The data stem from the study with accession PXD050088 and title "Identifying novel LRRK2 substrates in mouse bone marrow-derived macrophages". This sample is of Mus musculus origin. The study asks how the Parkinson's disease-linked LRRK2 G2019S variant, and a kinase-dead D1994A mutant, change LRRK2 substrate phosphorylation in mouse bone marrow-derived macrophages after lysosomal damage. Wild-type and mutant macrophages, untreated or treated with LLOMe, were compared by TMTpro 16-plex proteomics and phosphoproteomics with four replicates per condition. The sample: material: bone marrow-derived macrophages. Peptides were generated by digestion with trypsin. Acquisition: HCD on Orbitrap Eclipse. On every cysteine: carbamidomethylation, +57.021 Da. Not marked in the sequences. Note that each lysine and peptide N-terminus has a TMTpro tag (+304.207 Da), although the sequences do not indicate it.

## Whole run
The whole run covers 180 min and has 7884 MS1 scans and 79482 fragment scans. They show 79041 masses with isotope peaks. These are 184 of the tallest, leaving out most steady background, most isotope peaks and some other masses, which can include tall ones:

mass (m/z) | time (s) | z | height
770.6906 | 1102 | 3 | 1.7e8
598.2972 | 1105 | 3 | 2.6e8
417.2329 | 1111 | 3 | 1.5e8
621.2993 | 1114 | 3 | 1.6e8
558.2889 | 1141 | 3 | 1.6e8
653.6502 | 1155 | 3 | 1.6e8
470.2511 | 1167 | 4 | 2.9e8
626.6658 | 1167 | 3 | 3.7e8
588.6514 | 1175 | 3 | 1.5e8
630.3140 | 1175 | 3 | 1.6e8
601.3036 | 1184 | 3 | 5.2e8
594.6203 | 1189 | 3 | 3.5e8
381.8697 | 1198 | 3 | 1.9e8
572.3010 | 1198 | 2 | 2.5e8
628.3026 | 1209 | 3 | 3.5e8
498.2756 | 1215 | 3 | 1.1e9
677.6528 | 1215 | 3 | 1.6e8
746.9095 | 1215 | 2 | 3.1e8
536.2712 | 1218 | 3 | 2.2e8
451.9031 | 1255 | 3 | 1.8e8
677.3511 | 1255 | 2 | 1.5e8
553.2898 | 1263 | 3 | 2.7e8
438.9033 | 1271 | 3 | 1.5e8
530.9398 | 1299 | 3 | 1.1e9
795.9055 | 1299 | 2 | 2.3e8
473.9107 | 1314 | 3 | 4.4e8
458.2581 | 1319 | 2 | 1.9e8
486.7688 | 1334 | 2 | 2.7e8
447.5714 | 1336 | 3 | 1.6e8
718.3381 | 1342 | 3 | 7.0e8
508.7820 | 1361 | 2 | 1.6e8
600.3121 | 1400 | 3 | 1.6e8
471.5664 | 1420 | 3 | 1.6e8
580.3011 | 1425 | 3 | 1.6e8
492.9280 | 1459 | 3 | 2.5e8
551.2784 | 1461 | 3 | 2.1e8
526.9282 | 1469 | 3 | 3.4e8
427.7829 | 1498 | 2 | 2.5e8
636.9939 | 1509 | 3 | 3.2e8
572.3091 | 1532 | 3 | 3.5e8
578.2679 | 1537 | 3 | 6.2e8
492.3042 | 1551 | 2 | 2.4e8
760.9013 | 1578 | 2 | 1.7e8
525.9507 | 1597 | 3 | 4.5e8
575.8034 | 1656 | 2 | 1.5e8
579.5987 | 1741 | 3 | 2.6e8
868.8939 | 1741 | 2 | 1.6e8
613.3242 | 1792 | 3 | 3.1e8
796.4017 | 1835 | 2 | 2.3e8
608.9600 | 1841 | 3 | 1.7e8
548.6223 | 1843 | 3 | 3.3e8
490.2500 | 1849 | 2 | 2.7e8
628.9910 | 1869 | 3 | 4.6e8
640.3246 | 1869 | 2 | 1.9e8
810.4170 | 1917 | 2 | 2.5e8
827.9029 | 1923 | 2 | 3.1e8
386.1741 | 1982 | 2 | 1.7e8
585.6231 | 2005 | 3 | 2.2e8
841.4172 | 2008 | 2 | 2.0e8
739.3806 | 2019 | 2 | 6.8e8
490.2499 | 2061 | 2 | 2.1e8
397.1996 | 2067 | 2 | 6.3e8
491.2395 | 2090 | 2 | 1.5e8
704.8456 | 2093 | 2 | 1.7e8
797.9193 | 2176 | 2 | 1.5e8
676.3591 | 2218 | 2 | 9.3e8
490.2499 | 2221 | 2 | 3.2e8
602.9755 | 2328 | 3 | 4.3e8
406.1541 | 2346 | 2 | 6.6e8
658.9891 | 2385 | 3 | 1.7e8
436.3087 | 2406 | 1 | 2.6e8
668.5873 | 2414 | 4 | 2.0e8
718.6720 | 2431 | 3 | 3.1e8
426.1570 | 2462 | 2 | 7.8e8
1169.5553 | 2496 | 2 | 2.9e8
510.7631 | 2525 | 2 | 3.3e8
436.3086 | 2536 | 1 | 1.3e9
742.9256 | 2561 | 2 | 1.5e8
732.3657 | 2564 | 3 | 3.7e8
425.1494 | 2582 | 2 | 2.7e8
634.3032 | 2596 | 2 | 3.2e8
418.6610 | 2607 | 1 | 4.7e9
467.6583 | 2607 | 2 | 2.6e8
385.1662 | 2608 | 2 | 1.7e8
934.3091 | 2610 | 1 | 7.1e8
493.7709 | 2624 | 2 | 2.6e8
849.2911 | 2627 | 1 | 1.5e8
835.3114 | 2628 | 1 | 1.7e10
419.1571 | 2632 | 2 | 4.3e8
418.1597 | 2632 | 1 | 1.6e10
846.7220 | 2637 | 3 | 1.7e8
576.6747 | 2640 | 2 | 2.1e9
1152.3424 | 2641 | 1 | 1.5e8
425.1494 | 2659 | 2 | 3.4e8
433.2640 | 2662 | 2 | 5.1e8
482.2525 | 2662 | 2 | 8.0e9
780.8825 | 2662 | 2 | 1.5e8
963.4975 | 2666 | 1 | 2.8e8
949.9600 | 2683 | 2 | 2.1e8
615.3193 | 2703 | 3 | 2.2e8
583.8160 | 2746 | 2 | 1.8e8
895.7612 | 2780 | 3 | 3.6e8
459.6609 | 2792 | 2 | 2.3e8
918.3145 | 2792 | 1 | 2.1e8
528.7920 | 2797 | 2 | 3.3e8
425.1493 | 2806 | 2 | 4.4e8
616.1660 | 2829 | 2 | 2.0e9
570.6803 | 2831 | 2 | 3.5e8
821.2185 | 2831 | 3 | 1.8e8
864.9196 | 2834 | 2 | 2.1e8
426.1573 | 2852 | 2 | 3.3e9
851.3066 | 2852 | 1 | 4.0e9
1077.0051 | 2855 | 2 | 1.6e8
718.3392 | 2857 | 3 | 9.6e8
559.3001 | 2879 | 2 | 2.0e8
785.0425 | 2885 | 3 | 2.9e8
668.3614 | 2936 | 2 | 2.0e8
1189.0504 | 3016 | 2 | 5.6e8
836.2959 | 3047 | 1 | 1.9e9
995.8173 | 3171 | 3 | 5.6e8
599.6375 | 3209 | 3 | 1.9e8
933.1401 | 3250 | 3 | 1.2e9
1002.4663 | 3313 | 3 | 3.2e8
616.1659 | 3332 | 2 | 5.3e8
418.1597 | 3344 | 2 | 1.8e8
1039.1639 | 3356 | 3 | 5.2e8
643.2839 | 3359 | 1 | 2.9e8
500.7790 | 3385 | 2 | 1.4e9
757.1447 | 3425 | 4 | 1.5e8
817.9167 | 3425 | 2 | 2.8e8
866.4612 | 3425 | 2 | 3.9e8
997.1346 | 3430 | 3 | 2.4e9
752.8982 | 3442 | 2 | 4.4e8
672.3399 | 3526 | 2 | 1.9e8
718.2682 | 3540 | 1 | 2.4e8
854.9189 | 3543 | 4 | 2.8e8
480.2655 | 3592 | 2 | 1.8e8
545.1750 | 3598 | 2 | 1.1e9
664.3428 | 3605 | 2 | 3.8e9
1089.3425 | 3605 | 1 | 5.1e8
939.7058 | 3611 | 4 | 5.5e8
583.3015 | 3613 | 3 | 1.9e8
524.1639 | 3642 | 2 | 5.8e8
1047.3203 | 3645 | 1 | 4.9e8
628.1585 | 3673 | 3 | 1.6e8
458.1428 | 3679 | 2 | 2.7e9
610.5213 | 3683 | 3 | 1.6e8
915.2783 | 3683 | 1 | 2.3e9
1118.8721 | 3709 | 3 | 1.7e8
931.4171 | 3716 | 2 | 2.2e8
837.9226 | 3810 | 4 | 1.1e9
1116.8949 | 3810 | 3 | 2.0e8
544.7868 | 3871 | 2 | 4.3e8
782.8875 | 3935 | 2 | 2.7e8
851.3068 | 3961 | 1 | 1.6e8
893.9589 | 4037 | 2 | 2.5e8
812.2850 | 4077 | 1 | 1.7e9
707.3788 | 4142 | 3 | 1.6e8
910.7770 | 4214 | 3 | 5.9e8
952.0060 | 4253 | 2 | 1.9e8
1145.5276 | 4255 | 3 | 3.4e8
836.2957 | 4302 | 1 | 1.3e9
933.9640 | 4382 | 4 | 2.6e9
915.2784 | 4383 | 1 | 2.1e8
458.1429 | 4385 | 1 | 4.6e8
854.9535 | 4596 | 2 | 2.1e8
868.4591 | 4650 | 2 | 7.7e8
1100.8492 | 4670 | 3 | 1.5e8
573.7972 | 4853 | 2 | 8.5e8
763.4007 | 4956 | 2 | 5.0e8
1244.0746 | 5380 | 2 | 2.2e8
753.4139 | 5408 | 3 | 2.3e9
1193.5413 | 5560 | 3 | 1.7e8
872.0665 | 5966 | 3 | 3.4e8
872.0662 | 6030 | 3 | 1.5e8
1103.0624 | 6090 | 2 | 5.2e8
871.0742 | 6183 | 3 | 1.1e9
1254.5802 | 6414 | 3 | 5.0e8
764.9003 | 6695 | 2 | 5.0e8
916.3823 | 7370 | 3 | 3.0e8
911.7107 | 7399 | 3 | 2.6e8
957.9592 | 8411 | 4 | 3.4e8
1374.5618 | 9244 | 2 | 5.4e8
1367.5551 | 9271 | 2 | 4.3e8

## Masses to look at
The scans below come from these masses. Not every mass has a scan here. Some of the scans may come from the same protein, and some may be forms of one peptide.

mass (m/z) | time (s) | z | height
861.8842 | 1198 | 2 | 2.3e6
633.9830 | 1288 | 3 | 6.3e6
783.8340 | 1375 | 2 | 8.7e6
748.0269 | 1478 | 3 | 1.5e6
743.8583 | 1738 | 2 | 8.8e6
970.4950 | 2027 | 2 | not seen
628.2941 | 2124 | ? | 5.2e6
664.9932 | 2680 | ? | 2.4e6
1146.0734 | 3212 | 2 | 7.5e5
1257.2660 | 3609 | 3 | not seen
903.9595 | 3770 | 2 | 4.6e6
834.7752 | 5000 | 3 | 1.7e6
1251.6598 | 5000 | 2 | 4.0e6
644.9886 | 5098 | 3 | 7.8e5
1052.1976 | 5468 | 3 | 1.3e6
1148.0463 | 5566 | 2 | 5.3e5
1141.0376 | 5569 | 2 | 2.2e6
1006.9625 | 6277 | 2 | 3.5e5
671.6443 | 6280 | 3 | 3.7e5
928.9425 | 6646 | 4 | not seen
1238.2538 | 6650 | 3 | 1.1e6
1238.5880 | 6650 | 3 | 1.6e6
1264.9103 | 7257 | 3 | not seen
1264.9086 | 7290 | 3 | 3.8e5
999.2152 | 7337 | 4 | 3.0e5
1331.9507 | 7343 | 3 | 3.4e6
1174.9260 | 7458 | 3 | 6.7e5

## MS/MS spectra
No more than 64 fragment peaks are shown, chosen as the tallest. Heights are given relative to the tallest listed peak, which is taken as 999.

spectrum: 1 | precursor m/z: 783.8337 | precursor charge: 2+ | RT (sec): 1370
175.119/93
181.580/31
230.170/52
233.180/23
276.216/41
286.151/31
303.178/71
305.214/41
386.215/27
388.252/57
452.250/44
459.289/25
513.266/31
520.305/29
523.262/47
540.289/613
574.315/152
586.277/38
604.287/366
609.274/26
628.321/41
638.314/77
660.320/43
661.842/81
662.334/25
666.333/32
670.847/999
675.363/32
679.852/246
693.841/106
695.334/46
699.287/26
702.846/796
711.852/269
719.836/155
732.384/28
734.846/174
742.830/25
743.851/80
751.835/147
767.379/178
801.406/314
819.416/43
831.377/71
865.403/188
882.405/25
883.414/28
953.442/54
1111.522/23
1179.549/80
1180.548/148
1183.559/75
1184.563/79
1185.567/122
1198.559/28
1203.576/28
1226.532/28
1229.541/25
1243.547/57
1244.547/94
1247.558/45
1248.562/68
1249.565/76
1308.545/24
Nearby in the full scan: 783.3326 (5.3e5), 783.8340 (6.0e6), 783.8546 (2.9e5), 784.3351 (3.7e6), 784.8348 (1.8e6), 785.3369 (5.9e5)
Interpreted peaks: {"y1": 175.119, "y2": 303.178, "y5": 604.287, "b1": 452.250, "b3": 638.314, "y2-17": 286.151, "y3-64": 386.215, "y5-64": 540.289, "y8-98": 831.377, "b2-64": 459.289, "b3-64": 574.315, "b4-64": 675.363, "b5-64": 732.384, "b6-98": 865.403, "precursor-98^2": 734.846, "precursor-64^2": 751.835, "intact tag": 305.214}
Call: M[Oxidation]ADTGS[Phospho]PGM[Oxidation]QR [good] / M[Oxidation]ADT[Phospho]GSPGM[Oxidation]QR [speculative]
The doubt is over which residue is modified.
Protein: Kinesin-like protein KIF1B (Kif1b, Q60575)

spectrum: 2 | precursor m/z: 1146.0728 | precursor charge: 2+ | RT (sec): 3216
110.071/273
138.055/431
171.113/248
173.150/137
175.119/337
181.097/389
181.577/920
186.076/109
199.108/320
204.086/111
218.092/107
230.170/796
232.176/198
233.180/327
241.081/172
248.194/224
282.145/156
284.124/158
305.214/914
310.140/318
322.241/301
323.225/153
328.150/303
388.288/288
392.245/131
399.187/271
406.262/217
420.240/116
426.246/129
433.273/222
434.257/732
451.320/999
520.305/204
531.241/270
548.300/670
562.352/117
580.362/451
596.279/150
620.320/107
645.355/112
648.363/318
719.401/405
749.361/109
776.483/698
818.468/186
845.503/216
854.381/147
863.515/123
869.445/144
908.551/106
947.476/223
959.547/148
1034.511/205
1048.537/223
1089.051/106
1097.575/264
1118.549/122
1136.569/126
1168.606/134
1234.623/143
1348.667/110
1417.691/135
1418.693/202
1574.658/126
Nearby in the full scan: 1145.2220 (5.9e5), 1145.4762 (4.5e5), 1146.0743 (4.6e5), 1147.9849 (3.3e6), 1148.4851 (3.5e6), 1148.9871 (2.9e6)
Interpreted peaks: {"y1": 451.320, "y2": 580.362, "y4": 776.483, "b1": 434.257, "b2": 548.300, "b3": 645.355, "b6": 947.476, "b7": 1034.511, "b9": 1234.623, "b10": 1348.667, "y2-18": 562.352, "y5-98": 845.503, "y6-98": 959.547, "y8-18^2": 620.320, "b11-98": 1417.691, "a1": 406.262, "a2": 520.305, "intact tag": 305.214, "b11-98+i": 1418.693}
Call: ENPSSQSTVNS[Phospho]PVEK [firm]
Protein: Meiosis regulator and mRNA stability factor 1 (Marf1, Q8BJ34)

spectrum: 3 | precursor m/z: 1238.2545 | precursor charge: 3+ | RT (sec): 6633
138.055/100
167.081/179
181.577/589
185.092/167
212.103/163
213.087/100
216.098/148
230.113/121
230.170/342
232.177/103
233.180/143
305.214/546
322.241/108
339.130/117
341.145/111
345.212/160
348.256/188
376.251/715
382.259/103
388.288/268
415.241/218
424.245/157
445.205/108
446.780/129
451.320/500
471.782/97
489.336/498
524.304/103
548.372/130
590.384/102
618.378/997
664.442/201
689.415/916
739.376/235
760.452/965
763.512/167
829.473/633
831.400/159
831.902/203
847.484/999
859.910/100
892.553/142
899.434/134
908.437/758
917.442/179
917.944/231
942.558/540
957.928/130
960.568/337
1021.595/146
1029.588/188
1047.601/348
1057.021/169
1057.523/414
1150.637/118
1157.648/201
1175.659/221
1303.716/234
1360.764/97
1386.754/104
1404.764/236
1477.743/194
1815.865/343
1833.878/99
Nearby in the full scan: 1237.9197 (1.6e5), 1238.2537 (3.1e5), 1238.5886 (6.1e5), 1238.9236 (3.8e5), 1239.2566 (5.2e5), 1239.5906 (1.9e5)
Interpreted peaks: {"y1": 451.320, "y3": 664.442, "y4": 763.512, "y4^2": 382.259, "y5": 892.553, "y5^2": 446.780, "y6": 1021.595, "y7": 1150.637, "b1": 376.251, "b2": 489.336, "b3": 618.378, "b4": 689.415, "b5": 760.452, "b6": 847.484, "b7": 960.568, "b8": 1047.601, "b9": 1175.659, "b10": 1303.716, "b11": 1404.764, "y10-98": 1477.743, "y10-98^2": 739.376, "y14-98": 1833.878, "y14-98^2": 917.442, "b6-18": 829.473, "b7-18": 942.558, "b8-18": 1029.588, "b9-18": 1157.648, "b11-18": 1386.754, "a1": 348.256, "a3": 590.384, "internal-QT-18": 212.103, "internal-SQ": 216.098, "internal-QT": 230.113, "internal-SQQT": 445.205, "intact tag": 305.214, "y14-98^2+i": 917.944}
Call: ALEAASLSQQTPS[Phospho]LPGSDS[Phospho]EEEEEVGRK [good] / ALEAASLSQQT[Phospho]PSLPGSDS[Phospho]EEEEEVGRK [speculative]
The doubt is over which residue is modified.
Protein: Ribosomal RNA-processing protein 8 (Rrp8, Q9DB85)

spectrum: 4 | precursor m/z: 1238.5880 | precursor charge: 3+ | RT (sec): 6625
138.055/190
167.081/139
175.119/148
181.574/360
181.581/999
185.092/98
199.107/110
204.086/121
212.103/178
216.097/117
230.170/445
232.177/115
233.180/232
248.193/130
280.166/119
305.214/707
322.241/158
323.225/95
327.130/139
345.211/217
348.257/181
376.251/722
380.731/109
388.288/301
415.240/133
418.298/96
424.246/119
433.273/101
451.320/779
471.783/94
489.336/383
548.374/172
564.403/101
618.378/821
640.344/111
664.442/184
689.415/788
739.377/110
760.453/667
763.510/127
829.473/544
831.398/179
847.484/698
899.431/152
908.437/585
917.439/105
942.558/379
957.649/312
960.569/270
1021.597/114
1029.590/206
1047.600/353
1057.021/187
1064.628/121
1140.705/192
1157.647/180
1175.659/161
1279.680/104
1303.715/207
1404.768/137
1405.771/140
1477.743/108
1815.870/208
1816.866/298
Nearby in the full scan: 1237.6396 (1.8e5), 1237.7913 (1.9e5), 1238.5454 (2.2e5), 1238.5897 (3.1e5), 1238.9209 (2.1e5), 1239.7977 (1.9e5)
Interpreted peaks: {"y1": 451.320, "y3": 664.442, "y4": 763.510, "y6": 1021.597, "y8": 1279.680, "y8^2": 640.344, "b1": 376.251, "b2": 489.336, "b3": 618.378, "b4": 689.415, "b5": 760.453, "b6": 847.484, "b7": 960.569, "b8": 1047.600, "b9": 1175.659, "b10": 1303.715, "b11": 1404.768, "y10-98": 1477.743, "y10-98^2": 739.377, "y14-98^2": 917.439, "b6-18": 829.473, "b7-18": 942.558, "b8-18": 1029.590, "b9-18": 1157.647, "a1": 348.257, "internal-TP": 199.107, "internal-SQ": 216.097, "intact tag": 305.214, "b11+i": 1405.771}
Call: ALEAASLSQQTPS[Phospho]LPGSDS[Phospho]EEEEEVGRK picked at isotope +1 [fair] / ALEAASLSQQTPSLPGS[Phospho]DS[Phospho]EEEEEVGRK picked at isotope +1 [speculative] / ALEAASLSQQT[Phospho]PSLPGSDS[Phospho]EEEEEVGRK picked at isotope +1 [speculative]
The doubt is over which residue is modified.
Protein: Ribosomal RNA-processing protein 8 (Rrp8, Q9DB85)

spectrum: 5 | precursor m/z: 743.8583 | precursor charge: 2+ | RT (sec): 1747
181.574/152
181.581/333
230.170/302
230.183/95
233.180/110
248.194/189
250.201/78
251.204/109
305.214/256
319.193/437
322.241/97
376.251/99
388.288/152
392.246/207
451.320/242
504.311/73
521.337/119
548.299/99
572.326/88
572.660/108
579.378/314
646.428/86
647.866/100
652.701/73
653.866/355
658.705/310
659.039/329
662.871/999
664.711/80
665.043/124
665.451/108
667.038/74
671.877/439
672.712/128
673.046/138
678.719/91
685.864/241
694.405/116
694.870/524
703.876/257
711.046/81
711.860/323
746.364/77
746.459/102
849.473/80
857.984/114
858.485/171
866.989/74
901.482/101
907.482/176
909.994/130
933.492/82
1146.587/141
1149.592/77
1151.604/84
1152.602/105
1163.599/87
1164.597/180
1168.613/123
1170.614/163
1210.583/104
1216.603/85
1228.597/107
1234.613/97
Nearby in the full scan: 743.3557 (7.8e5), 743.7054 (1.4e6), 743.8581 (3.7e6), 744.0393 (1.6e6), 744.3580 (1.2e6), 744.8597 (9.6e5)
Interpreted peaks: {"y1": 451.320, "y2": 579.378, "y3": 694.405, "b1": 392.246, "b3-98": 548.299, "precursor-98^2": 694.870, "precursor-64^2": 711.860, "intact tag": 305.214}
Call: SS[Phospho]SM[Oxidation]DQK [tentative] / SSS[Phospho]M[Oxidation]DQK [speculative]
The doubt is over which residue is modified.
Protein: Kinesin-like protein KIF1B (Kif1b, Q60575)

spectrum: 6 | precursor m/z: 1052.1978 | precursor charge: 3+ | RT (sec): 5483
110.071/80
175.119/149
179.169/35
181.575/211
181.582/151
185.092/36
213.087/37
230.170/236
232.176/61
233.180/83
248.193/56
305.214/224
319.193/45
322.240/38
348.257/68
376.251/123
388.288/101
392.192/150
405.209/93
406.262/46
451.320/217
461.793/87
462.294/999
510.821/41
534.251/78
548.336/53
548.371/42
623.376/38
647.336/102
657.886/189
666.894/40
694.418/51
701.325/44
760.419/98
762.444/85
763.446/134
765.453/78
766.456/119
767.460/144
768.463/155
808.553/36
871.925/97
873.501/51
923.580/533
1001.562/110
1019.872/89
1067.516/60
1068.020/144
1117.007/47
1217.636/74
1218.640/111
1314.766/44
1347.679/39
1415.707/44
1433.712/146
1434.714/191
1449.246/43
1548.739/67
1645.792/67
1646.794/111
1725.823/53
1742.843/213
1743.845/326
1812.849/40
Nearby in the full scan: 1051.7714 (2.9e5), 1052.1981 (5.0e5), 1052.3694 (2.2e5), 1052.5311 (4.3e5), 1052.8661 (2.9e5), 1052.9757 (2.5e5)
Interpreted peaks: {"y1": 175.119, "y3": 405.209, "y4": 534.251, "y5": 647.336, "y6": 760.419, "y7": 873.501, "y8": 1001.562, "y10": 1217.636, "y12": 1433.712, "y13": 1548.739, "y14": 1645.792, "y15": 1742.843, "y15^2": 871.925, "b1": 376.251, "b2": 808.553, "b3": 923.580, "b3^2": 462.294, "b4^2": 510.821, "b6^2": 623.376, "y12-18": 1415.707, "y15-17": 1725.823, "y19-98^2": 1067.516, "b7-98": 1314.766, "b7-98^2": 657.886, "a1": 348.257, "internal-DP-28": 185.092, "internal-DP": 213.087, "internal-KD": 548.336, "intact tag": 305.214, "y19-98^2+i": 1068.020, "y10+i": 1218.640, "y12+i": 1434.714, "y14+i": 1646.794, "y15+i": 1743.845}
Call: AKDPPQS[Phospho]PPDSESEQLLLETER [firm]
Protein: Pleckstrin homology domain-containing family O member 1 (Plekho1, Q9JIY0)

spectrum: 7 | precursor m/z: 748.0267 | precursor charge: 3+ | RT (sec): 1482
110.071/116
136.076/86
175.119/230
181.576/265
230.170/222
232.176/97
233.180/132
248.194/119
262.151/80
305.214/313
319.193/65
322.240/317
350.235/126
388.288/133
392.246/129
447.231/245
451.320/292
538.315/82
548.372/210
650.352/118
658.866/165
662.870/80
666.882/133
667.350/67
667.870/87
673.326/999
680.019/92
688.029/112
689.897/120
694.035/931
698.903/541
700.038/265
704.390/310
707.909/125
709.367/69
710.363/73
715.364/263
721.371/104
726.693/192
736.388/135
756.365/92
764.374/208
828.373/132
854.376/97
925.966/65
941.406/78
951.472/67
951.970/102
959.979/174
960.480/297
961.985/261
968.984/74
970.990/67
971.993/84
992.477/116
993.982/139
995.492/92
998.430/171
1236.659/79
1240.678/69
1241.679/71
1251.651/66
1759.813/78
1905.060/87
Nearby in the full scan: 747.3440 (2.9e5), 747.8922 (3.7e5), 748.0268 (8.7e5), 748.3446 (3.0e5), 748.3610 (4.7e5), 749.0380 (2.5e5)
Interpreted peaks: {"y1": 175.119, "y2": 262.151, "y4": 447.231, "y6": 673.326, "b1": 392.246, "b5": 828.373, "y7-98": 756.365, "y9-98^2": 658.866, "b5-64": 764.374, "b8-98^2": 736.388, "a3": 538.315, "precursor-98^3": 715.364, "precursor-64^3": 726.693, "intact tag": 305.214}
Call: SSSM[Oxidation]DQKT[Phospho]PEANSR [firm]
Protein: Kinesin-like protein KIF1B (Kif1b, Q60575)

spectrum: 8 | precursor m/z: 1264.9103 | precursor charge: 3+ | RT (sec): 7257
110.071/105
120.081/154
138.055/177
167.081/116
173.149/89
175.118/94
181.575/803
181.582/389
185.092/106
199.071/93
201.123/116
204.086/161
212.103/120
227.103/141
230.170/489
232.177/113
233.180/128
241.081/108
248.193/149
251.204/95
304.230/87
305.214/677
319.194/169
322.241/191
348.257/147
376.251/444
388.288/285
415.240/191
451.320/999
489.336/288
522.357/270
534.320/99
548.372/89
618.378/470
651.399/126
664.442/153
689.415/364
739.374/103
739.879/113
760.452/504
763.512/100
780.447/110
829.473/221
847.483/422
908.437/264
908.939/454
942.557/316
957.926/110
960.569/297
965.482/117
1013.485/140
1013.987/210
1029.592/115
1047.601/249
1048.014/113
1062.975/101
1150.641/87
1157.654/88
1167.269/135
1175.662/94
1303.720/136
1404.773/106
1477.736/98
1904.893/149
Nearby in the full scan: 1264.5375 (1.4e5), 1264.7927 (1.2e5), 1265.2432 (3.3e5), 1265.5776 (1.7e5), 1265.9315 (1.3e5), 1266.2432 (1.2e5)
Relative to scan 3, the neutral mass is about 79.97 Da heavier. Shared peaks include that scan's b8, b9, b10, b11, y1, y3, y4 and y7.
Interpreted peaks: {"y1": 451.320, "y3": 664.442, "y4": 763.512, "y7": 1150.641, "b1": 376.251, "b2": 489.336, "b3": 618.378, "b4": 689.415, "b5": 760.452, "b6": 847.483, "b7": 960.569, "b8": 1047.601, "b9": 1175.662, "b10": 1303.720, "b11": 1404.773, "y10-98": 1477.736, "y10-98^2": 739.374, "b6-18": 829.473, "b7-18": 942.557, "b8-18": 1029.592, "b9-18": 1157.654, "a1": 348.257, "internal-SL": 201.123, "intact tag": 305.214, "y10-98^2+i": 739.879}
Call: ALEAASLSQQTPS[Phospho]LPGS[Phospho]DS[Phospho]EEEEEVGRK [fair] / ALEAASLSQQT[Phospho]PS[Phospho]LPGSDS[Phospho]EEEEEVGRK [speculative] / ALEAASLSQQT[Phospho]PSLPGS[Phospho]DS[Phospho]EEEEEVGRK [speculative]
The doubt is over which residue is modified.
Protein: Ribosomal RNA-processing protein 8 (Rrp8, Q9DB85)

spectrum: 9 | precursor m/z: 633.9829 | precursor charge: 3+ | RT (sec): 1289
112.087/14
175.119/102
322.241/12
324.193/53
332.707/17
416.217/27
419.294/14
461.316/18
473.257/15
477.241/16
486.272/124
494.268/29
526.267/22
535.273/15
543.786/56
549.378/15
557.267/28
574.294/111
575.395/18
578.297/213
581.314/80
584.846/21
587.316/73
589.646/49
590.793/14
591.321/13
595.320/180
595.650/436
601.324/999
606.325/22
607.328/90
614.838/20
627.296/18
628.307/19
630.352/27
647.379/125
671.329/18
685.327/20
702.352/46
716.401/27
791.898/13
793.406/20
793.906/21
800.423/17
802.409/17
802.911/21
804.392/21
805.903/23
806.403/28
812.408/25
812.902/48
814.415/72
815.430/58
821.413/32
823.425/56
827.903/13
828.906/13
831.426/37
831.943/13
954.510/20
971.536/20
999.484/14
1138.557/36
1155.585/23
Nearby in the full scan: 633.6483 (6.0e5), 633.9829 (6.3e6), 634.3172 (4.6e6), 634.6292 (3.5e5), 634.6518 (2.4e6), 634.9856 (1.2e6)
Interpreted peaks: {"y1": 175.119, "y4": 477.241, "y5": 574.294, "y6": 702.352, "y7": 815.430, "y8": 971.536, "y8^2": 486.272, "y9^2": 543.786, "b1": 461.316, "b3": 647.379, "b3^2": 324.193, "y5-17": 557.267, "y6-17": 685.327, "y8-17": 954.510, "y9-17^2": 535.273, "y10-98": 1155.585, "y10-98^2": 578.297, "y12-98^2": 671.329, "b3-17": 630.352, "b4-98": 716.401, "b5-98": 831.426, "b5-98^2": 416.217, "b6-98^2": 494.268, "b7-18^2": 590.793, "b8-98^2": 614.838, "precursor-98^3": 601.324, "precursor-17^3": 628.307, "imm. R-17": 112.087}
Call: RADS[Phospho]DRIQPSSQR [firm]
Protein: Pleckstrin homology domain-containing family O member 1 (Plekho1, Q9JIY0)

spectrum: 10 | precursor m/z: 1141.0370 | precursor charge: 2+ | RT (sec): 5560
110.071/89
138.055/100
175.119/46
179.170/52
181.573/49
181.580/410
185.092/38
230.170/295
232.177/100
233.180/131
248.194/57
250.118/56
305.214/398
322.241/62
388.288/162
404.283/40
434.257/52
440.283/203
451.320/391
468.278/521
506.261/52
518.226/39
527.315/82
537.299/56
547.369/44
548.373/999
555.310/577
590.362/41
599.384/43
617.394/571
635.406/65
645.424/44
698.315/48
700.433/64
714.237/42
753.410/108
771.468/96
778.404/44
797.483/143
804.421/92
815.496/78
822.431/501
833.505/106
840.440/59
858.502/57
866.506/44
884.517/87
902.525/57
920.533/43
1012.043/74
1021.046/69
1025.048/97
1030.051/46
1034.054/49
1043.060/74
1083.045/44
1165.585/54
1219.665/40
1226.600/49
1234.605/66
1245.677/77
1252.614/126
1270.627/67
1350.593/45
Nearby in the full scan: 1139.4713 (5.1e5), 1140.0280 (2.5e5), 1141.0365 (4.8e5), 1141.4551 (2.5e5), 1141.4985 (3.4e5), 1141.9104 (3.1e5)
Interpreted peaks: {"y1": 451.320, "y2": 548.373, "y3": 635.406, "y5": 833.505, "b1": 468.278, "b2": 555.310, "b4": 753.410, "y3-18": 617.394, "y5-18": 815.496, "y6-98": 902.525, "b2-18": 537.299, "b5-98": 822.431, "b9-98": 1350.593, "a1": 440.283, "a2": 527.315, "internal-SP": 185.092, "intact tag": 305.214}
Call: YSPTS[Phospho]PTYS[Phospho]PTSPK [speculative] / YSPTSPT[Phospho]YS[Phospho]PTSPK [speculative] / YSPTSPTY[Phospho]S[Phospho]PTSPK [speculative] / YSPTSPT[Phospho]Y[Phospho]SPTSPK [speculative]
The doubt is over which residue is modified.
Protein: DNA-directed RNA polymerase II subunit RPB1 (Polr2a, P08775), if the peptide is right

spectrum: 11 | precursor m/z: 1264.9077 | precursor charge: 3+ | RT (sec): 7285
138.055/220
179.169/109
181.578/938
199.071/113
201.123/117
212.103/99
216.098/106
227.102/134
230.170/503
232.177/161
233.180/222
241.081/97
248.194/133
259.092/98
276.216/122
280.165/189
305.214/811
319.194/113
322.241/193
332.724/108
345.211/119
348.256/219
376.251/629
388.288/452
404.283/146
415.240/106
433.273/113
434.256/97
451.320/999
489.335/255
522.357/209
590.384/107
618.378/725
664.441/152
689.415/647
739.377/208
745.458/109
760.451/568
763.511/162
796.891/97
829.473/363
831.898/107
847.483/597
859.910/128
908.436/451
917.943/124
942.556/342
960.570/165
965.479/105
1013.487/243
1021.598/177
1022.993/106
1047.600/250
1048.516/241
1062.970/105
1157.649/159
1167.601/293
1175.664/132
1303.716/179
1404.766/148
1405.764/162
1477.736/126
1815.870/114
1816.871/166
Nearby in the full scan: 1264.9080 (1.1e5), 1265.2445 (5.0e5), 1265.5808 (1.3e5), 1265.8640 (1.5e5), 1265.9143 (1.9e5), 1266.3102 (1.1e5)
Relative to scan 3, the neutral mass is about 79.96 Da heavier. The peaks in common include scan 3's b8, b9, b10, b11, y1, y3, y4 and y6.
Interpreted peaks: {"y1": 451.320, "y3": 664.441, "y3^2": 332.724, "y4": 763.511, "y6": 1021.598, "b1": 376.251, "b2": 489.335, "b3": 618.378, "b4": 689.415, "b5": 760.451, "b6": 847.483, "b7": 960.570, "b8": 1047.600, "b9": 1175.664, "b10": 1303.716, "b11": 1404.766, "y10-98": 1477.736, "y10-98^2": 739.377, "y11-98^2": 796.891, "b6-18": 829.473, "b7-18": 942.556, "b9-18": 1157.649, "a1": 348.256, "a3": 590.384, "internal-SL": 201.123, "internal-SQ": 216.098, "internal-EE-18": 241.081, "internal-EE": 259.092, "intact tag": 305.214, "b11+i": 1405.764}
Call: ALEAASLSQQTPS[Phospho]LPGS[Phospho]DS[Phospho]EEEEEVGRK [good] / ALEAASLSQQT[Phospho]PSLPGS[Phospho]DS[Phospho]EEEEEVGRK [speculative]
The doubt is over which residue is modified.
Protein: Ribosomal RNA-processing protein 8 (Rrp8, Q9DB85)

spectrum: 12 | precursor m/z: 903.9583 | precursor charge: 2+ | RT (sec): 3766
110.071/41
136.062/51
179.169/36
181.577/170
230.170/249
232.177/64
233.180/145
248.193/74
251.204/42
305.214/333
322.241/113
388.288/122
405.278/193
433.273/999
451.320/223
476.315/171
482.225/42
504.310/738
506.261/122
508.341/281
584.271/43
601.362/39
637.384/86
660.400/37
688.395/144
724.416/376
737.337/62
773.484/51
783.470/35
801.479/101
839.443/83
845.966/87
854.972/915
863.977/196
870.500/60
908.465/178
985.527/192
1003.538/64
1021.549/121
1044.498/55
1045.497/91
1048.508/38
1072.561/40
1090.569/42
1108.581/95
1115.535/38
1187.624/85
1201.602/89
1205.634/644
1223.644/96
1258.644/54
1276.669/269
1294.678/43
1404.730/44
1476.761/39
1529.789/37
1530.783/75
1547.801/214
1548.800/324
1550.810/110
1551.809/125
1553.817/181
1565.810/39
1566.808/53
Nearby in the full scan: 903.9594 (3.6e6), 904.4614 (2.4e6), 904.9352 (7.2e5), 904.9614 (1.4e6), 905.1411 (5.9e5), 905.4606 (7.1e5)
Interpreted peaks: {"y1": 451.320, "y2": 508.341, "y3": 637.384, "y4": 724.416, "y5": 839.443, "b1": 433.273, "b2": 504.310, "b3": 601.362, "b4": 688.395, "b5": 801.479, "y6-98": 908.465, "y7-98": 1021.549, "y8-98": 1108.581, "y9-98": 1205.634, "y10-98": 1276.669, "b5-18": 783.470, "b6-98": 870.500, "b7-98": 985.527, "b8-98": 1072.561, "b9-98": 1201.602, "a1": 405.278, "a2": 476.315, "a4": 660.400, "a5": 773.484, "precursor-98^2": 854.972, "intact tag": 305.214}
Call: QAPSIS[Phospho]DSEGK [firm]
Protein: Ribosomal RNA-processing protein 8 (Rrp8, Q9DB85)

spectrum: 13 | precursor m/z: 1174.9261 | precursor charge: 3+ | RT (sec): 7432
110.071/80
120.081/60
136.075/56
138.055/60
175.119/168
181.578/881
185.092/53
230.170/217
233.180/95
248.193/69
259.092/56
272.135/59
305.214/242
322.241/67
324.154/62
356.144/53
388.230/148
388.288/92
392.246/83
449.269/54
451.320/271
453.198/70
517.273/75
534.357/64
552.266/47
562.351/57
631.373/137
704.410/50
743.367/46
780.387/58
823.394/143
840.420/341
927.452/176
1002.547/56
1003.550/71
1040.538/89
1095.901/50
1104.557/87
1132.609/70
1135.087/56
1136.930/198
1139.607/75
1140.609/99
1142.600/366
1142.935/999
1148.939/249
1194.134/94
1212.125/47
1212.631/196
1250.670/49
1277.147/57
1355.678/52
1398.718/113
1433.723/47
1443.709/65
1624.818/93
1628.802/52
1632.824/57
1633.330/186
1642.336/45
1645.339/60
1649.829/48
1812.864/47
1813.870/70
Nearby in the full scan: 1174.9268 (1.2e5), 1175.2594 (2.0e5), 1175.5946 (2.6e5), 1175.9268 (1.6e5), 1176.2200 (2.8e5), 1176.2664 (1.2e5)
Interpreted peaks: {"y1": 175.119, "y3": 388.230, "y4": 517.273, "y6": 743.367, "y7": 840.420, "y8": 927.452, "y9": 1040.538, "y10": 1139.607, "y12": 1355.678, "y17": 1812.864, "y22^2": 1212.125, "b1": 392.246, "b2": 449.269, "b3": 562.351, "y2-17": 272.135, "y7-17": 823.394, "b4-98": 631.373, "b7-98": 1002.547, "a3": 534.357, "internal-PPE": 324.154, "internal-PEE": 356.144, "internal-PPEE": 453.198, "internal-PPEEV": 552.266, "intact tag": 305.214, "y10+i": 1140.609, "y17+i": 1813.870}
Call: SGLS[Phospho]LEELRIVEGQGQSSEVISPPEEVNR [firm]
Protein: Kinesin-like protein KIF1B (Kif1b, Q60575)

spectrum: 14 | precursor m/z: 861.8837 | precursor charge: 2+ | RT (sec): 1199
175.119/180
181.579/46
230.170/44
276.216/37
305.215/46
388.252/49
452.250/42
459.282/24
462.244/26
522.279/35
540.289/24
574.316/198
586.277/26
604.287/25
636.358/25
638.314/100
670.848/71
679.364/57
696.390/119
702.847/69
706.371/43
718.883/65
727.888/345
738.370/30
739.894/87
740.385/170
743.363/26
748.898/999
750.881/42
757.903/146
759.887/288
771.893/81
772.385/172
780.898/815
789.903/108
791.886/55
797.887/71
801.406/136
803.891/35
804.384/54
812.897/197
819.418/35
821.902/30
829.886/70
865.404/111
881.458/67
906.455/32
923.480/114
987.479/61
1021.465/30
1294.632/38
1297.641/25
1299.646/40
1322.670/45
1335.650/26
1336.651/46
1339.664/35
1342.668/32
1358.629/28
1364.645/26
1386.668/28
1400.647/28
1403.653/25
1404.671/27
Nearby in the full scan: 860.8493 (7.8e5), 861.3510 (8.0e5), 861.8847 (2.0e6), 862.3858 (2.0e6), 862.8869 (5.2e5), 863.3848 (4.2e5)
Relative to scan 1, this peptide measures about 156.10 Da heavier. Recurring here: that scan's b1, b3 and y1. Shifted by that mass: that scan's y2 to 459.282 (y3 here).
Interpreted peaks: {"y1": 175.119, "y3": 459.282, "b1": 452.250, "b3": 638.314, "y6-64": 696.390, "y6-17": 743.363, "y9-98": 987.479, "b3-64": 574.316, "b6-98": 865.404, "precursor-98^2": 812.897, "precursor-64^2": 829.886, "intact tag": 305.215}
Call: M[Oxidation]ADTGS[Phospho]PGM[Oxidation]QRR [fair] / M[Oxidation]ADT[Phospho]GSPGM[Oxidation]QRR [speculative]
The doubt is over which residue is modified.
Protein: Kinesin-like protein KIF1B (Kif1b, Q60575)

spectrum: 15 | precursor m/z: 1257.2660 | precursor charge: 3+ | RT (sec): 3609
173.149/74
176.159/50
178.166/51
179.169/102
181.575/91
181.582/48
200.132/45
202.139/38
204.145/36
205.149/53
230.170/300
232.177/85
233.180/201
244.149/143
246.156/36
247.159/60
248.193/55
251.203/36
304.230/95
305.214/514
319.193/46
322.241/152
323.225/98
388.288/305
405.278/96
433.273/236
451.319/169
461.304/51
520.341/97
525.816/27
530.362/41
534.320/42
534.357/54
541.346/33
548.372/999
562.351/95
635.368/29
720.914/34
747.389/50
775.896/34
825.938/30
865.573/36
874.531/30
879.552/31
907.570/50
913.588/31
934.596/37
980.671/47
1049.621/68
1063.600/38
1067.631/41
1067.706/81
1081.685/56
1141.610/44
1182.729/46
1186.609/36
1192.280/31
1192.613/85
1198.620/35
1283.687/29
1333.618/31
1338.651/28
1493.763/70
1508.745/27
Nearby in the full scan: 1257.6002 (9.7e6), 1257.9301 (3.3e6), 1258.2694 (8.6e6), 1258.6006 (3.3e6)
Interpreted peaks: nothing assigned
Call: not identified

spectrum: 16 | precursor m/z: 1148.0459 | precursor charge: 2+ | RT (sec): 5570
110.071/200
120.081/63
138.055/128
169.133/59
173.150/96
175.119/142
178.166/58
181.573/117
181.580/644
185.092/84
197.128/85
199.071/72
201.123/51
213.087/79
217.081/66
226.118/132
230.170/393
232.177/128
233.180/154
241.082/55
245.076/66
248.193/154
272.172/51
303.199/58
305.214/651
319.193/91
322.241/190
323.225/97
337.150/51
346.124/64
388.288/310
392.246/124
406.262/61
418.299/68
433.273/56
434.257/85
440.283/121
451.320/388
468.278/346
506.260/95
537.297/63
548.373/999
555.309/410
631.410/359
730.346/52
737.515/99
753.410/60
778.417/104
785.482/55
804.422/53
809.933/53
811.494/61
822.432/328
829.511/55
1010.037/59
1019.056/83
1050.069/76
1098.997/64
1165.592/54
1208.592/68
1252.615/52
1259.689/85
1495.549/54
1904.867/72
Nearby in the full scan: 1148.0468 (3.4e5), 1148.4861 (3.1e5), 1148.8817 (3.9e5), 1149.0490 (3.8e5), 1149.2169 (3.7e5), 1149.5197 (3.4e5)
Interpreted peaks: {"y1": 451.320, "y2": 548.373, "b1": 468.278, "b2": 555.309, "b4": 753.410, "y3-98": 631.410, "y5-98": 829.511, "b2-18": 537.297, "b5-98": 822.432, "a1": 440.283, "intact tag": 305.214}
Call: YSPTS[Phospho]PTYSPTT[Phospho]PK [tentative] / YSPTSPTYS[Phospho]PTT[Phospho]PK [speculative]
The doubt is over which residue is modified.
Protein: DNA-directed RNA polymerase II subunit RPB1 (Polr2a, P08775)

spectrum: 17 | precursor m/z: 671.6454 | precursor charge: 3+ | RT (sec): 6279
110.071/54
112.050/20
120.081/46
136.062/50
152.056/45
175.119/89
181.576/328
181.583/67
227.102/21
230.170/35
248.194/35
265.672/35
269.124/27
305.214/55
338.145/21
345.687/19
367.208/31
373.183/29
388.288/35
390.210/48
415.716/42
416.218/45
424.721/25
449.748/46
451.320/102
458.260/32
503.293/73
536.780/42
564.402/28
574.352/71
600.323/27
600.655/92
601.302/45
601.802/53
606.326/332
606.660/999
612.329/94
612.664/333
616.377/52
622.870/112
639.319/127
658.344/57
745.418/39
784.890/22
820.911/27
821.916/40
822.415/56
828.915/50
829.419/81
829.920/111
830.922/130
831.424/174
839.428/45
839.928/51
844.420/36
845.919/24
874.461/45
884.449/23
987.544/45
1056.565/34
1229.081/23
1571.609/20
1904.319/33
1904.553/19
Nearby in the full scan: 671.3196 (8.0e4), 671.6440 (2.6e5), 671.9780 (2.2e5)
Interpreted peaks: {"y1": 175.119, "y3": 390.210, "y4": 503.293, "y5": 616.377, "y6": 745.418, "y7": 874.461, "y8": 987.544, "y3-17": 373.183, "y9-98": 1056.565, "b2-98^2": 265.672, "b3-98^2": 345.687, "a2": 600.323, "intact tag": 305.214}
Call: S[Phospho]RCAS[Phospho]LEEILSQR [good]
Protein: Pleckstrin homology domain-containing family O member 1 (Plekho1, Q9JIY0)

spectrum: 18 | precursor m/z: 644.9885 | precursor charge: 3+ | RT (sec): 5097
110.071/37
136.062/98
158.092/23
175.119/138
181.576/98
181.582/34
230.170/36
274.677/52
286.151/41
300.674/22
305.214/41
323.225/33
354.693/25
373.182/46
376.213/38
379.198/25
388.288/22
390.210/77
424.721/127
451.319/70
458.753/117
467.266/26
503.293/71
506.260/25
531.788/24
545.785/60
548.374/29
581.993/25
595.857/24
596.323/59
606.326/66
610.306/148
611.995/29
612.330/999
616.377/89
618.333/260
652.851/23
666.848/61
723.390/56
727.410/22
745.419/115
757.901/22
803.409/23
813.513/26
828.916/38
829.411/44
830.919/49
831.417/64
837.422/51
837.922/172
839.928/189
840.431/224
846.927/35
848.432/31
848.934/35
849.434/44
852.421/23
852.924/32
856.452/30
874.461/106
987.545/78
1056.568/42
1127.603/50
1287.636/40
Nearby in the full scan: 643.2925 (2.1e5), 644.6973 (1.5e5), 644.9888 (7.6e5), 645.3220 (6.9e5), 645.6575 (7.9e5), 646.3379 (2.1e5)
Against scan 17, this peptide measures about 79.97 Da lighter. The peaks in common include that scan's y1, y3, y4, y5, y6, y7 and y8.
Interpreted peaks: {"y1": 175.119, "y3": 390.210, "y4": 503.293, "y5": 616.377, "y6": 745.419, "y7": 874.461, "y8": 987.545, "b2^2": 274.677, "b3^2": 354.693, "y1-17": 158.092, "y2-17": 286.151, "y3-17": 373.182, "y6-18": 727.410, "y7-18": 856.452, "y9-98": 1056.568, "y10-98": 1127.603, "y11-98": 1287.636, "b5-98": 848.432, "b5-98^2": 424.721, "b7-98^2": 545.785, "b8-98^2": 610.306, "b9-98^2": 666.848, "b10-98^2": 723.390, "precursor-98^3": 612.330, "intact tag": 305.214}
Call: SRCAS[Phospho]LEEILSQR [firm]
Protein: Pleckstrin homology domain-containing family O member 1 (Plekho1, Q9JIY0)

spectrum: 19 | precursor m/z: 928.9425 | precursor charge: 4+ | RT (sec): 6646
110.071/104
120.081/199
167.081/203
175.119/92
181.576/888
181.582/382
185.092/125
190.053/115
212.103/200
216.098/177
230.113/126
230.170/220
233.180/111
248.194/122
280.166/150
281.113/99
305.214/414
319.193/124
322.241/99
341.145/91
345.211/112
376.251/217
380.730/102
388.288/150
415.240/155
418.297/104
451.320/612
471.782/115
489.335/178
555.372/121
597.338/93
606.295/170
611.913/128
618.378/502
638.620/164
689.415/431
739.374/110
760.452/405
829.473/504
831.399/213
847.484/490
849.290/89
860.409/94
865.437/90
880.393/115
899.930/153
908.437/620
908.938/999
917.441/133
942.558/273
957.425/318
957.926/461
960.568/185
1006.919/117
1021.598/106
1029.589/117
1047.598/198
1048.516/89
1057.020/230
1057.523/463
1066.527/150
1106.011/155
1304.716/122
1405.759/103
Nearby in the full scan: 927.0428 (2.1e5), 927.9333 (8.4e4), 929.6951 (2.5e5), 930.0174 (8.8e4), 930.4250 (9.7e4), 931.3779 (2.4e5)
Same neutral mass as scan 3, in a different charge state and at about the same time. A modification may sit on another residue here, which would move the fragments between the two sites. The peaks in common include that scan's b3, b4, b5, b6, b7, b8, y1 and y6.
Interpreted peaks: {"y1": 451.320, "y6": 1021.598, "b1": 376.251, "b2": 489.335, "b3": 618.378, "b4": 689.415, "b5": 760.452, "b6": 847.484, "b7": 960.568, "b8": 1047.598, "y10-98^2": 739.374, "y12-98^2": 880.393, "y14-98^2": 957.425, "y17-98^2": 1106.011, "b6-18": 829.473, "b7-18": 942.558, "b8-18": 1029.589, "internal-AAS-18": 212.103, "internal-AAS": 230.113, "intact tag": 305.214, "y14-98^2+i": 957.926}
Call: ALEAASLSQQTPSLPGS[Phospho]DS[Phospho]EEEEEVGRK [tentative] / ALEAASLSQQTPS[Phospho]LPGSDS[Phospho]EEEEEVGRK [speculative] / ALEAASLSQQT[Phospho]PSLPGSDS[Phospho]EEEEEVGRK [speculative]
The doubt is over which residue is modified.
Protein: Ribosomal RNA-processing protein 8 (Rrp8, Q9DB85)

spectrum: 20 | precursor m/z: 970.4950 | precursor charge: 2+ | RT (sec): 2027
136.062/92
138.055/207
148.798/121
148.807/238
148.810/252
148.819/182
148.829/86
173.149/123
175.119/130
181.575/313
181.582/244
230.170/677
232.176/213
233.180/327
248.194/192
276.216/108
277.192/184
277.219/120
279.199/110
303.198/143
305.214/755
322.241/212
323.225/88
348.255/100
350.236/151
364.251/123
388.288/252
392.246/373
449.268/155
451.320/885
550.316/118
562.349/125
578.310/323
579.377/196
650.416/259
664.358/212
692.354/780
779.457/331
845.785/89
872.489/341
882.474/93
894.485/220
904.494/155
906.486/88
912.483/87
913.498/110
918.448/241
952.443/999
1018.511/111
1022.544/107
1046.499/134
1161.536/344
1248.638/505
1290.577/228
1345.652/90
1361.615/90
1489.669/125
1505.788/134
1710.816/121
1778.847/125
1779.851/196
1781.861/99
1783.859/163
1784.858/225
Interpreted peaks: {"y1": 451.320, "y2": 579.377, "y3": 650.416, "y4": 779.457, "y5": 894.485, "y6": 1022.544, "y8": 1248.638, "b1": 392.246, "b2": 449.268, "b3": 578.310, "b4": 692.354, "b6": 918.448, "b7": 1046.499, "b8": 1161.536, "b9": 1290.577, "b10": 1361.615, "b11": 1489.669, "y2-17": 562.349, "y9-17": 1345.652, "a1": 364.251, "a3": 550.316, "a4": 664.358, "a7": 1018.511, "intact tag": 305.214}
Call: SGENPEQDEAQK [firm]
Protein: Sterol O-acyltransferase 1 (Soat1, Q61263)

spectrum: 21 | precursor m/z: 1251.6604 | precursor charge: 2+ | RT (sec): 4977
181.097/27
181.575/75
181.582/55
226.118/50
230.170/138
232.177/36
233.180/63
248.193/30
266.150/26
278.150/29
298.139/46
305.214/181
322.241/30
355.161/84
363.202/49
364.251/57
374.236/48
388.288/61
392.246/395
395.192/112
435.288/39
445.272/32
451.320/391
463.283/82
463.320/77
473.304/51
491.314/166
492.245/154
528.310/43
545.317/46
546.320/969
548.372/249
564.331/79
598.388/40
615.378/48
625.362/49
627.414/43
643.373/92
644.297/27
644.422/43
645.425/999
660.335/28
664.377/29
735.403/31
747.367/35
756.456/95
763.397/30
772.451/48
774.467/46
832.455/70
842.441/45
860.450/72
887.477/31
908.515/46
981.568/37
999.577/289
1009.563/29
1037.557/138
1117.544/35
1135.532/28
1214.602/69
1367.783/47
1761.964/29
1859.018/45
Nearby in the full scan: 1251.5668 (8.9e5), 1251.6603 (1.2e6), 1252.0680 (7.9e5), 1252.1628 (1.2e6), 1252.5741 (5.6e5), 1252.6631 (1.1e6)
Interpreted peaks: {"y1": 451.320, "y2": 548.372, "y3": 645.425, "y4": 774.467, "y6": 999.577, "y10": 1367.783, "y14": 1761.964, "y15": 1859.018, "b1": 392.246, "b2": 463.283, "b3": 644.297, "b8": 1135.532, "y3-18": 627.414, "y4-18": 756.456, "y6-18": 981.568, "b2-18": 445.272, "b3-98": 546.320, "b4-98": 643.373, "b7-98": 908.515, "b8-98": 1037.557, "a1": 364.251, "a2": 435.288, "internal-PQ": 226.118, "internal-PPA": 266.150, "internal-PAE": 298.139, "internal-PQE": 355.161, "internal-PPPA": 363.202, "internal-PPAE": 395.192, "internal-PPPAE": 492.245, "intact tag": 305.214}
Call: SAT[Phospho]PPPAEPASLPQEPPK [firm]
Protein: Ras GTPase-activating protein-binding protein 2 (G3bp2, P97379)

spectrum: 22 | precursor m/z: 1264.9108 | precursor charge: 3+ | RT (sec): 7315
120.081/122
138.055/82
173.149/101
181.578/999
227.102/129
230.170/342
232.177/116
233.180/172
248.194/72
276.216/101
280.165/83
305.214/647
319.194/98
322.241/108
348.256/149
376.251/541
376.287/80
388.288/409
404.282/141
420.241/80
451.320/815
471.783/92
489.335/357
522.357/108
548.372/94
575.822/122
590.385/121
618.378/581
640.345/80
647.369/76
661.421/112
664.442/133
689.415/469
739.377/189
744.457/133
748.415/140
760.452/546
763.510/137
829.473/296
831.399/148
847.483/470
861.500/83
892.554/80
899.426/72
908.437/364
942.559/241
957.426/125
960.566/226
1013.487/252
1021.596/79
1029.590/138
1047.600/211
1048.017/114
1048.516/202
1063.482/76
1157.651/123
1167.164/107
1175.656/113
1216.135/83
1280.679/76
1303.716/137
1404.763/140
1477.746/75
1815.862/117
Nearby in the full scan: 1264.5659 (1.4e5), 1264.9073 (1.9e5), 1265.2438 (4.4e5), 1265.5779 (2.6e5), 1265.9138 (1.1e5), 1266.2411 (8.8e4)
Same precursor as scan 11 and at about the same time. The peaks in common include that scan's b8, b9, b10, b11, y1, y3, y4 and y6.
Interpreted peaks: {"y1": 451.320, "y3": 664.442, "y4": 763.510, "y5": 892.554, "y6": 1021.596, "y7^2": 575.822, "y8^2": 640.345, "b1": 376.251, "b2": 489.335, "b3": 618.378, "b4": 689.415, "b5": 760.452, "b6": 847.483, "b7": 960.566, "b8": 1047.600, "b9": 1175.656, "b10": 1303.716, "b11": 1404.763, "y10-98": 1477.746, "y10-98^2": 739.377, "y14-98^2": 957.426, "b6-18": 829.473, "b7-18": 942.559, "b8-18": 1029.590, "b9-18": 1157.651, "a1": 348.256, "a3": 590.385, "a4": 661.421, "intact tag": 305.214}
Call: ALEAASLSQQTPS[Phospho]LPGS[Phospho]DS[Phospho]EEEEEVGRK [fair] / ALEAASLSQQT[Phospho]PSLPGS[Phospho]DS[Phospho]EEEEEVGRK [speculative]
The doubt is over which residue is modified.
Protein: Ribosomal RNA-processing protein 8 (Rrp8, Q9DB85)

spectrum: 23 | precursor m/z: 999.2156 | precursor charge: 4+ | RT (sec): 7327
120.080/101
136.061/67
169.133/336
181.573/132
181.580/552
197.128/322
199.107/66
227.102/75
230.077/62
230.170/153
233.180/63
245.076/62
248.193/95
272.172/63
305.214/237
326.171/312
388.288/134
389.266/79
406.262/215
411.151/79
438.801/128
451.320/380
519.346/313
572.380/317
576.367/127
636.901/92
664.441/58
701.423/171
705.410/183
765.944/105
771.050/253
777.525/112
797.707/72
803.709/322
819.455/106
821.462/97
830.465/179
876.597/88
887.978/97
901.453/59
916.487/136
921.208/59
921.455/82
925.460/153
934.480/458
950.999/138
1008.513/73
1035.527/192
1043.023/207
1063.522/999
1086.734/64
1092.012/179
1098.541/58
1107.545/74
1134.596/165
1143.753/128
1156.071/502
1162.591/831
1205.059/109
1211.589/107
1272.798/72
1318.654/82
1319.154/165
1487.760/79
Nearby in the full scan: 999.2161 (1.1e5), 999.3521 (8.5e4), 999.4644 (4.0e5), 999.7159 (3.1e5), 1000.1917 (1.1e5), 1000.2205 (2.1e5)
Interpreted peaks: {"y1": 451.320, "y3": 664.441, "y4": 777.525, "y4^2": 389.266, "y5": 876.597, "y5^2": 438.801, "y7": 1086.734, "y8": 1143.753, "y8^2": 572.380, "y9": 1272.798, "y9^2": 636.901, "y10^2": 701.423, "y11^2": 765.944, "y12^2": 830.465, "y13^2": 887.978, "y14^2": 916.487, "b1": 406.262, "b2": 519.346, "b3": 576.367, "b4": 705.410, "b5": 819.455, "b6": 934.480, "b7": 1063.522, "b8": 1162.591, "b11": 1487.760, "y12-18^2": 821.462, "y15-98^2": 950.999, "y16-98^2": 1008.513, "y17-98^2": 1092.012, "y19-98^2": 1205.059, "a7": 1035.527, "a8": 1134.596, "internal-VP-28": 169.133, "internal-VP": 197.128, "internal-EP-28": 199.107, "internal-EP": 227.102, "internal-ND": 230.077, "internal-DE": 245.076, "internal-EVP": 326.171, "intact tag": 305.214}
Call: TIGENDEVPVEPES[Phospho]DS[Phospho]GDEEEEGPIVLGRK [firm]
Protein: Probable ATP-dependent RNA helicase DDX27 (Ddx27, Q921N6)

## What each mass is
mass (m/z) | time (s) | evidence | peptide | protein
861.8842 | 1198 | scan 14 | M[Oxidation]ADTGS[Phospho]PGM[Oxidation]QRR (site uncertain) | Kif1b
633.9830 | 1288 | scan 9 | RADS[Phospho]DRIQPSSQR | Plekho1
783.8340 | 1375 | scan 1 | M[Oxidation]ADTGS[Phospho]PGM[Oxidation]QR (site uncertain) | Kif1b
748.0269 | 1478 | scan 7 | SSSM[Oxidation]DQKT[Phospho]PEANSR | Kif1b
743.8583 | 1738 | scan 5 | SS[Phospho]SM[Oxidation]DQK (site uncertain) | Kif1b
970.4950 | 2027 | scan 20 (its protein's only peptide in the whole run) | SGENPEQDEAQK | Soat1 (rests on one peptide)
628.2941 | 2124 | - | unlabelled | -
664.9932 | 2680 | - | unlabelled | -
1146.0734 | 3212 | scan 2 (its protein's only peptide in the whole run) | ENPSSQSTVNS[Phospho]PVEK | Marf1 (rests on one peptide)
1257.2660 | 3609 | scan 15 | unlabelled | -
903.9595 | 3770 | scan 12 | QAPSIS[Phospho]DSEGK | Rrp8
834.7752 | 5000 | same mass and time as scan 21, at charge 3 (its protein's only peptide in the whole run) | SAT[Phospho]PPPAEPASLPQEPPK | G3bp2 (rests on one peptide)
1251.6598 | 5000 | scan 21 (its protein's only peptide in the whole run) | SAT[Phospho]PPPAEPASLPQEPPK | G3bp2 (rests on one peptide)
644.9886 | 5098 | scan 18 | SRCAS[Phospho]LEEILSQR | Plekho1
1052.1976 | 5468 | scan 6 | AKDPPQS[Phospho]PPDSESEQLLLETER | Plekho1
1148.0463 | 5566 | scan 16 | YSPTS[Phospho]PTYSPTT[Phospho]PK (site uncertain) | Polr2a
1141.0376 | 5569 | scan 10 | YSPTS[Phospho]PTYS[Phospho]PTSPK (only a guess) | Polr2a, if the peptide is right
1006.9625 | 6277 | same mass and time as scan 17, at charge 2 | S[Phospho]RCAS[Phospho]LEEILSQR | Plekho1
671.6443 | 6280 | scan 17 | S[Phospho]RCAS[Phospho]LEEILSQR | Plekho1
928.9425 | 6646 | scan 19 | ALEAASLSQQTPSLPGS[Phospho]DS[Phospho]EEEEEVGRK (site uncertain) | Rrp8
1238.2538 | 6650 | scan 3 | ALEAASLSQQTPS[Phospho]LPGSDS[Phospho]EEEEEVGRK (site uncertain) | Rrp8
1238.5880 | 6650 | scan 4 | ALEAASLSQQTPS[Phospho]LPGSDS[Phospho]EEEEEVGRK picked at isotope +1 (site uncertain) | Rrp8
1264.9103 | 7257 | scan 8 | ALEAASLSQQTPS[Phospho]LPGS[Phospho]DS[Phospho]EEEEEVGRK (site uncertain) | Rrp8
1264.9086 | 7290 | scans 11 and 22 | ALEAASLSQQTPS[Phospho]LPGS[Phospho]DS[Phospho]EEEEEVGRK (site uncertain) | Rrp8
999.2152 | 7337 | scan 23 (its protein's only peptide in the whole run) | TIGENDEVPVEPES[Phospho]DS[Phospho]GDEEEEGPIVLGRK | Ddx27 (rests on one peptide)
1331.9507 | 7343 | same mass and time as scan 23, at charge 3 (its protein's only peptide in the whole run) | TIGENDEVPVEPES[Phospho]DS[Phospho]GDEEEEGPIVLGRK | Ddx27 (rests on one peptide)
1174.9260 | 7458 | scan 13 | SGLS[Phospho]LEELRIVEGQGQSSEVISPPEEVNR | Kif1b

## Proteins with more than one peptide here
- Scans 1, 5, 7, 13 and 14: 5 peptides of Kinesin-like protein KIF1B (Kif1b, Q60575). These scans cover residues 1054-1082, 1449-1460 and 1643-1656 of its 1816 residues.
- Scans 3, 4, 8, 11, 12, 19 and 22: 2 peptides of Ribosomal RNA-processing protein 8 (Rrp8, Q9DB85). These scans cover residues 46-73 and 100-110 of its 457 residues.
- Scans 6, 9, 17 and 18: 3 peptides of Pleckstrin homology domain-containing family O member 1 (Plekho1, Q9JIY0). These scans cover residues 223-235, 266-278 and 335-356 of its 408 residues.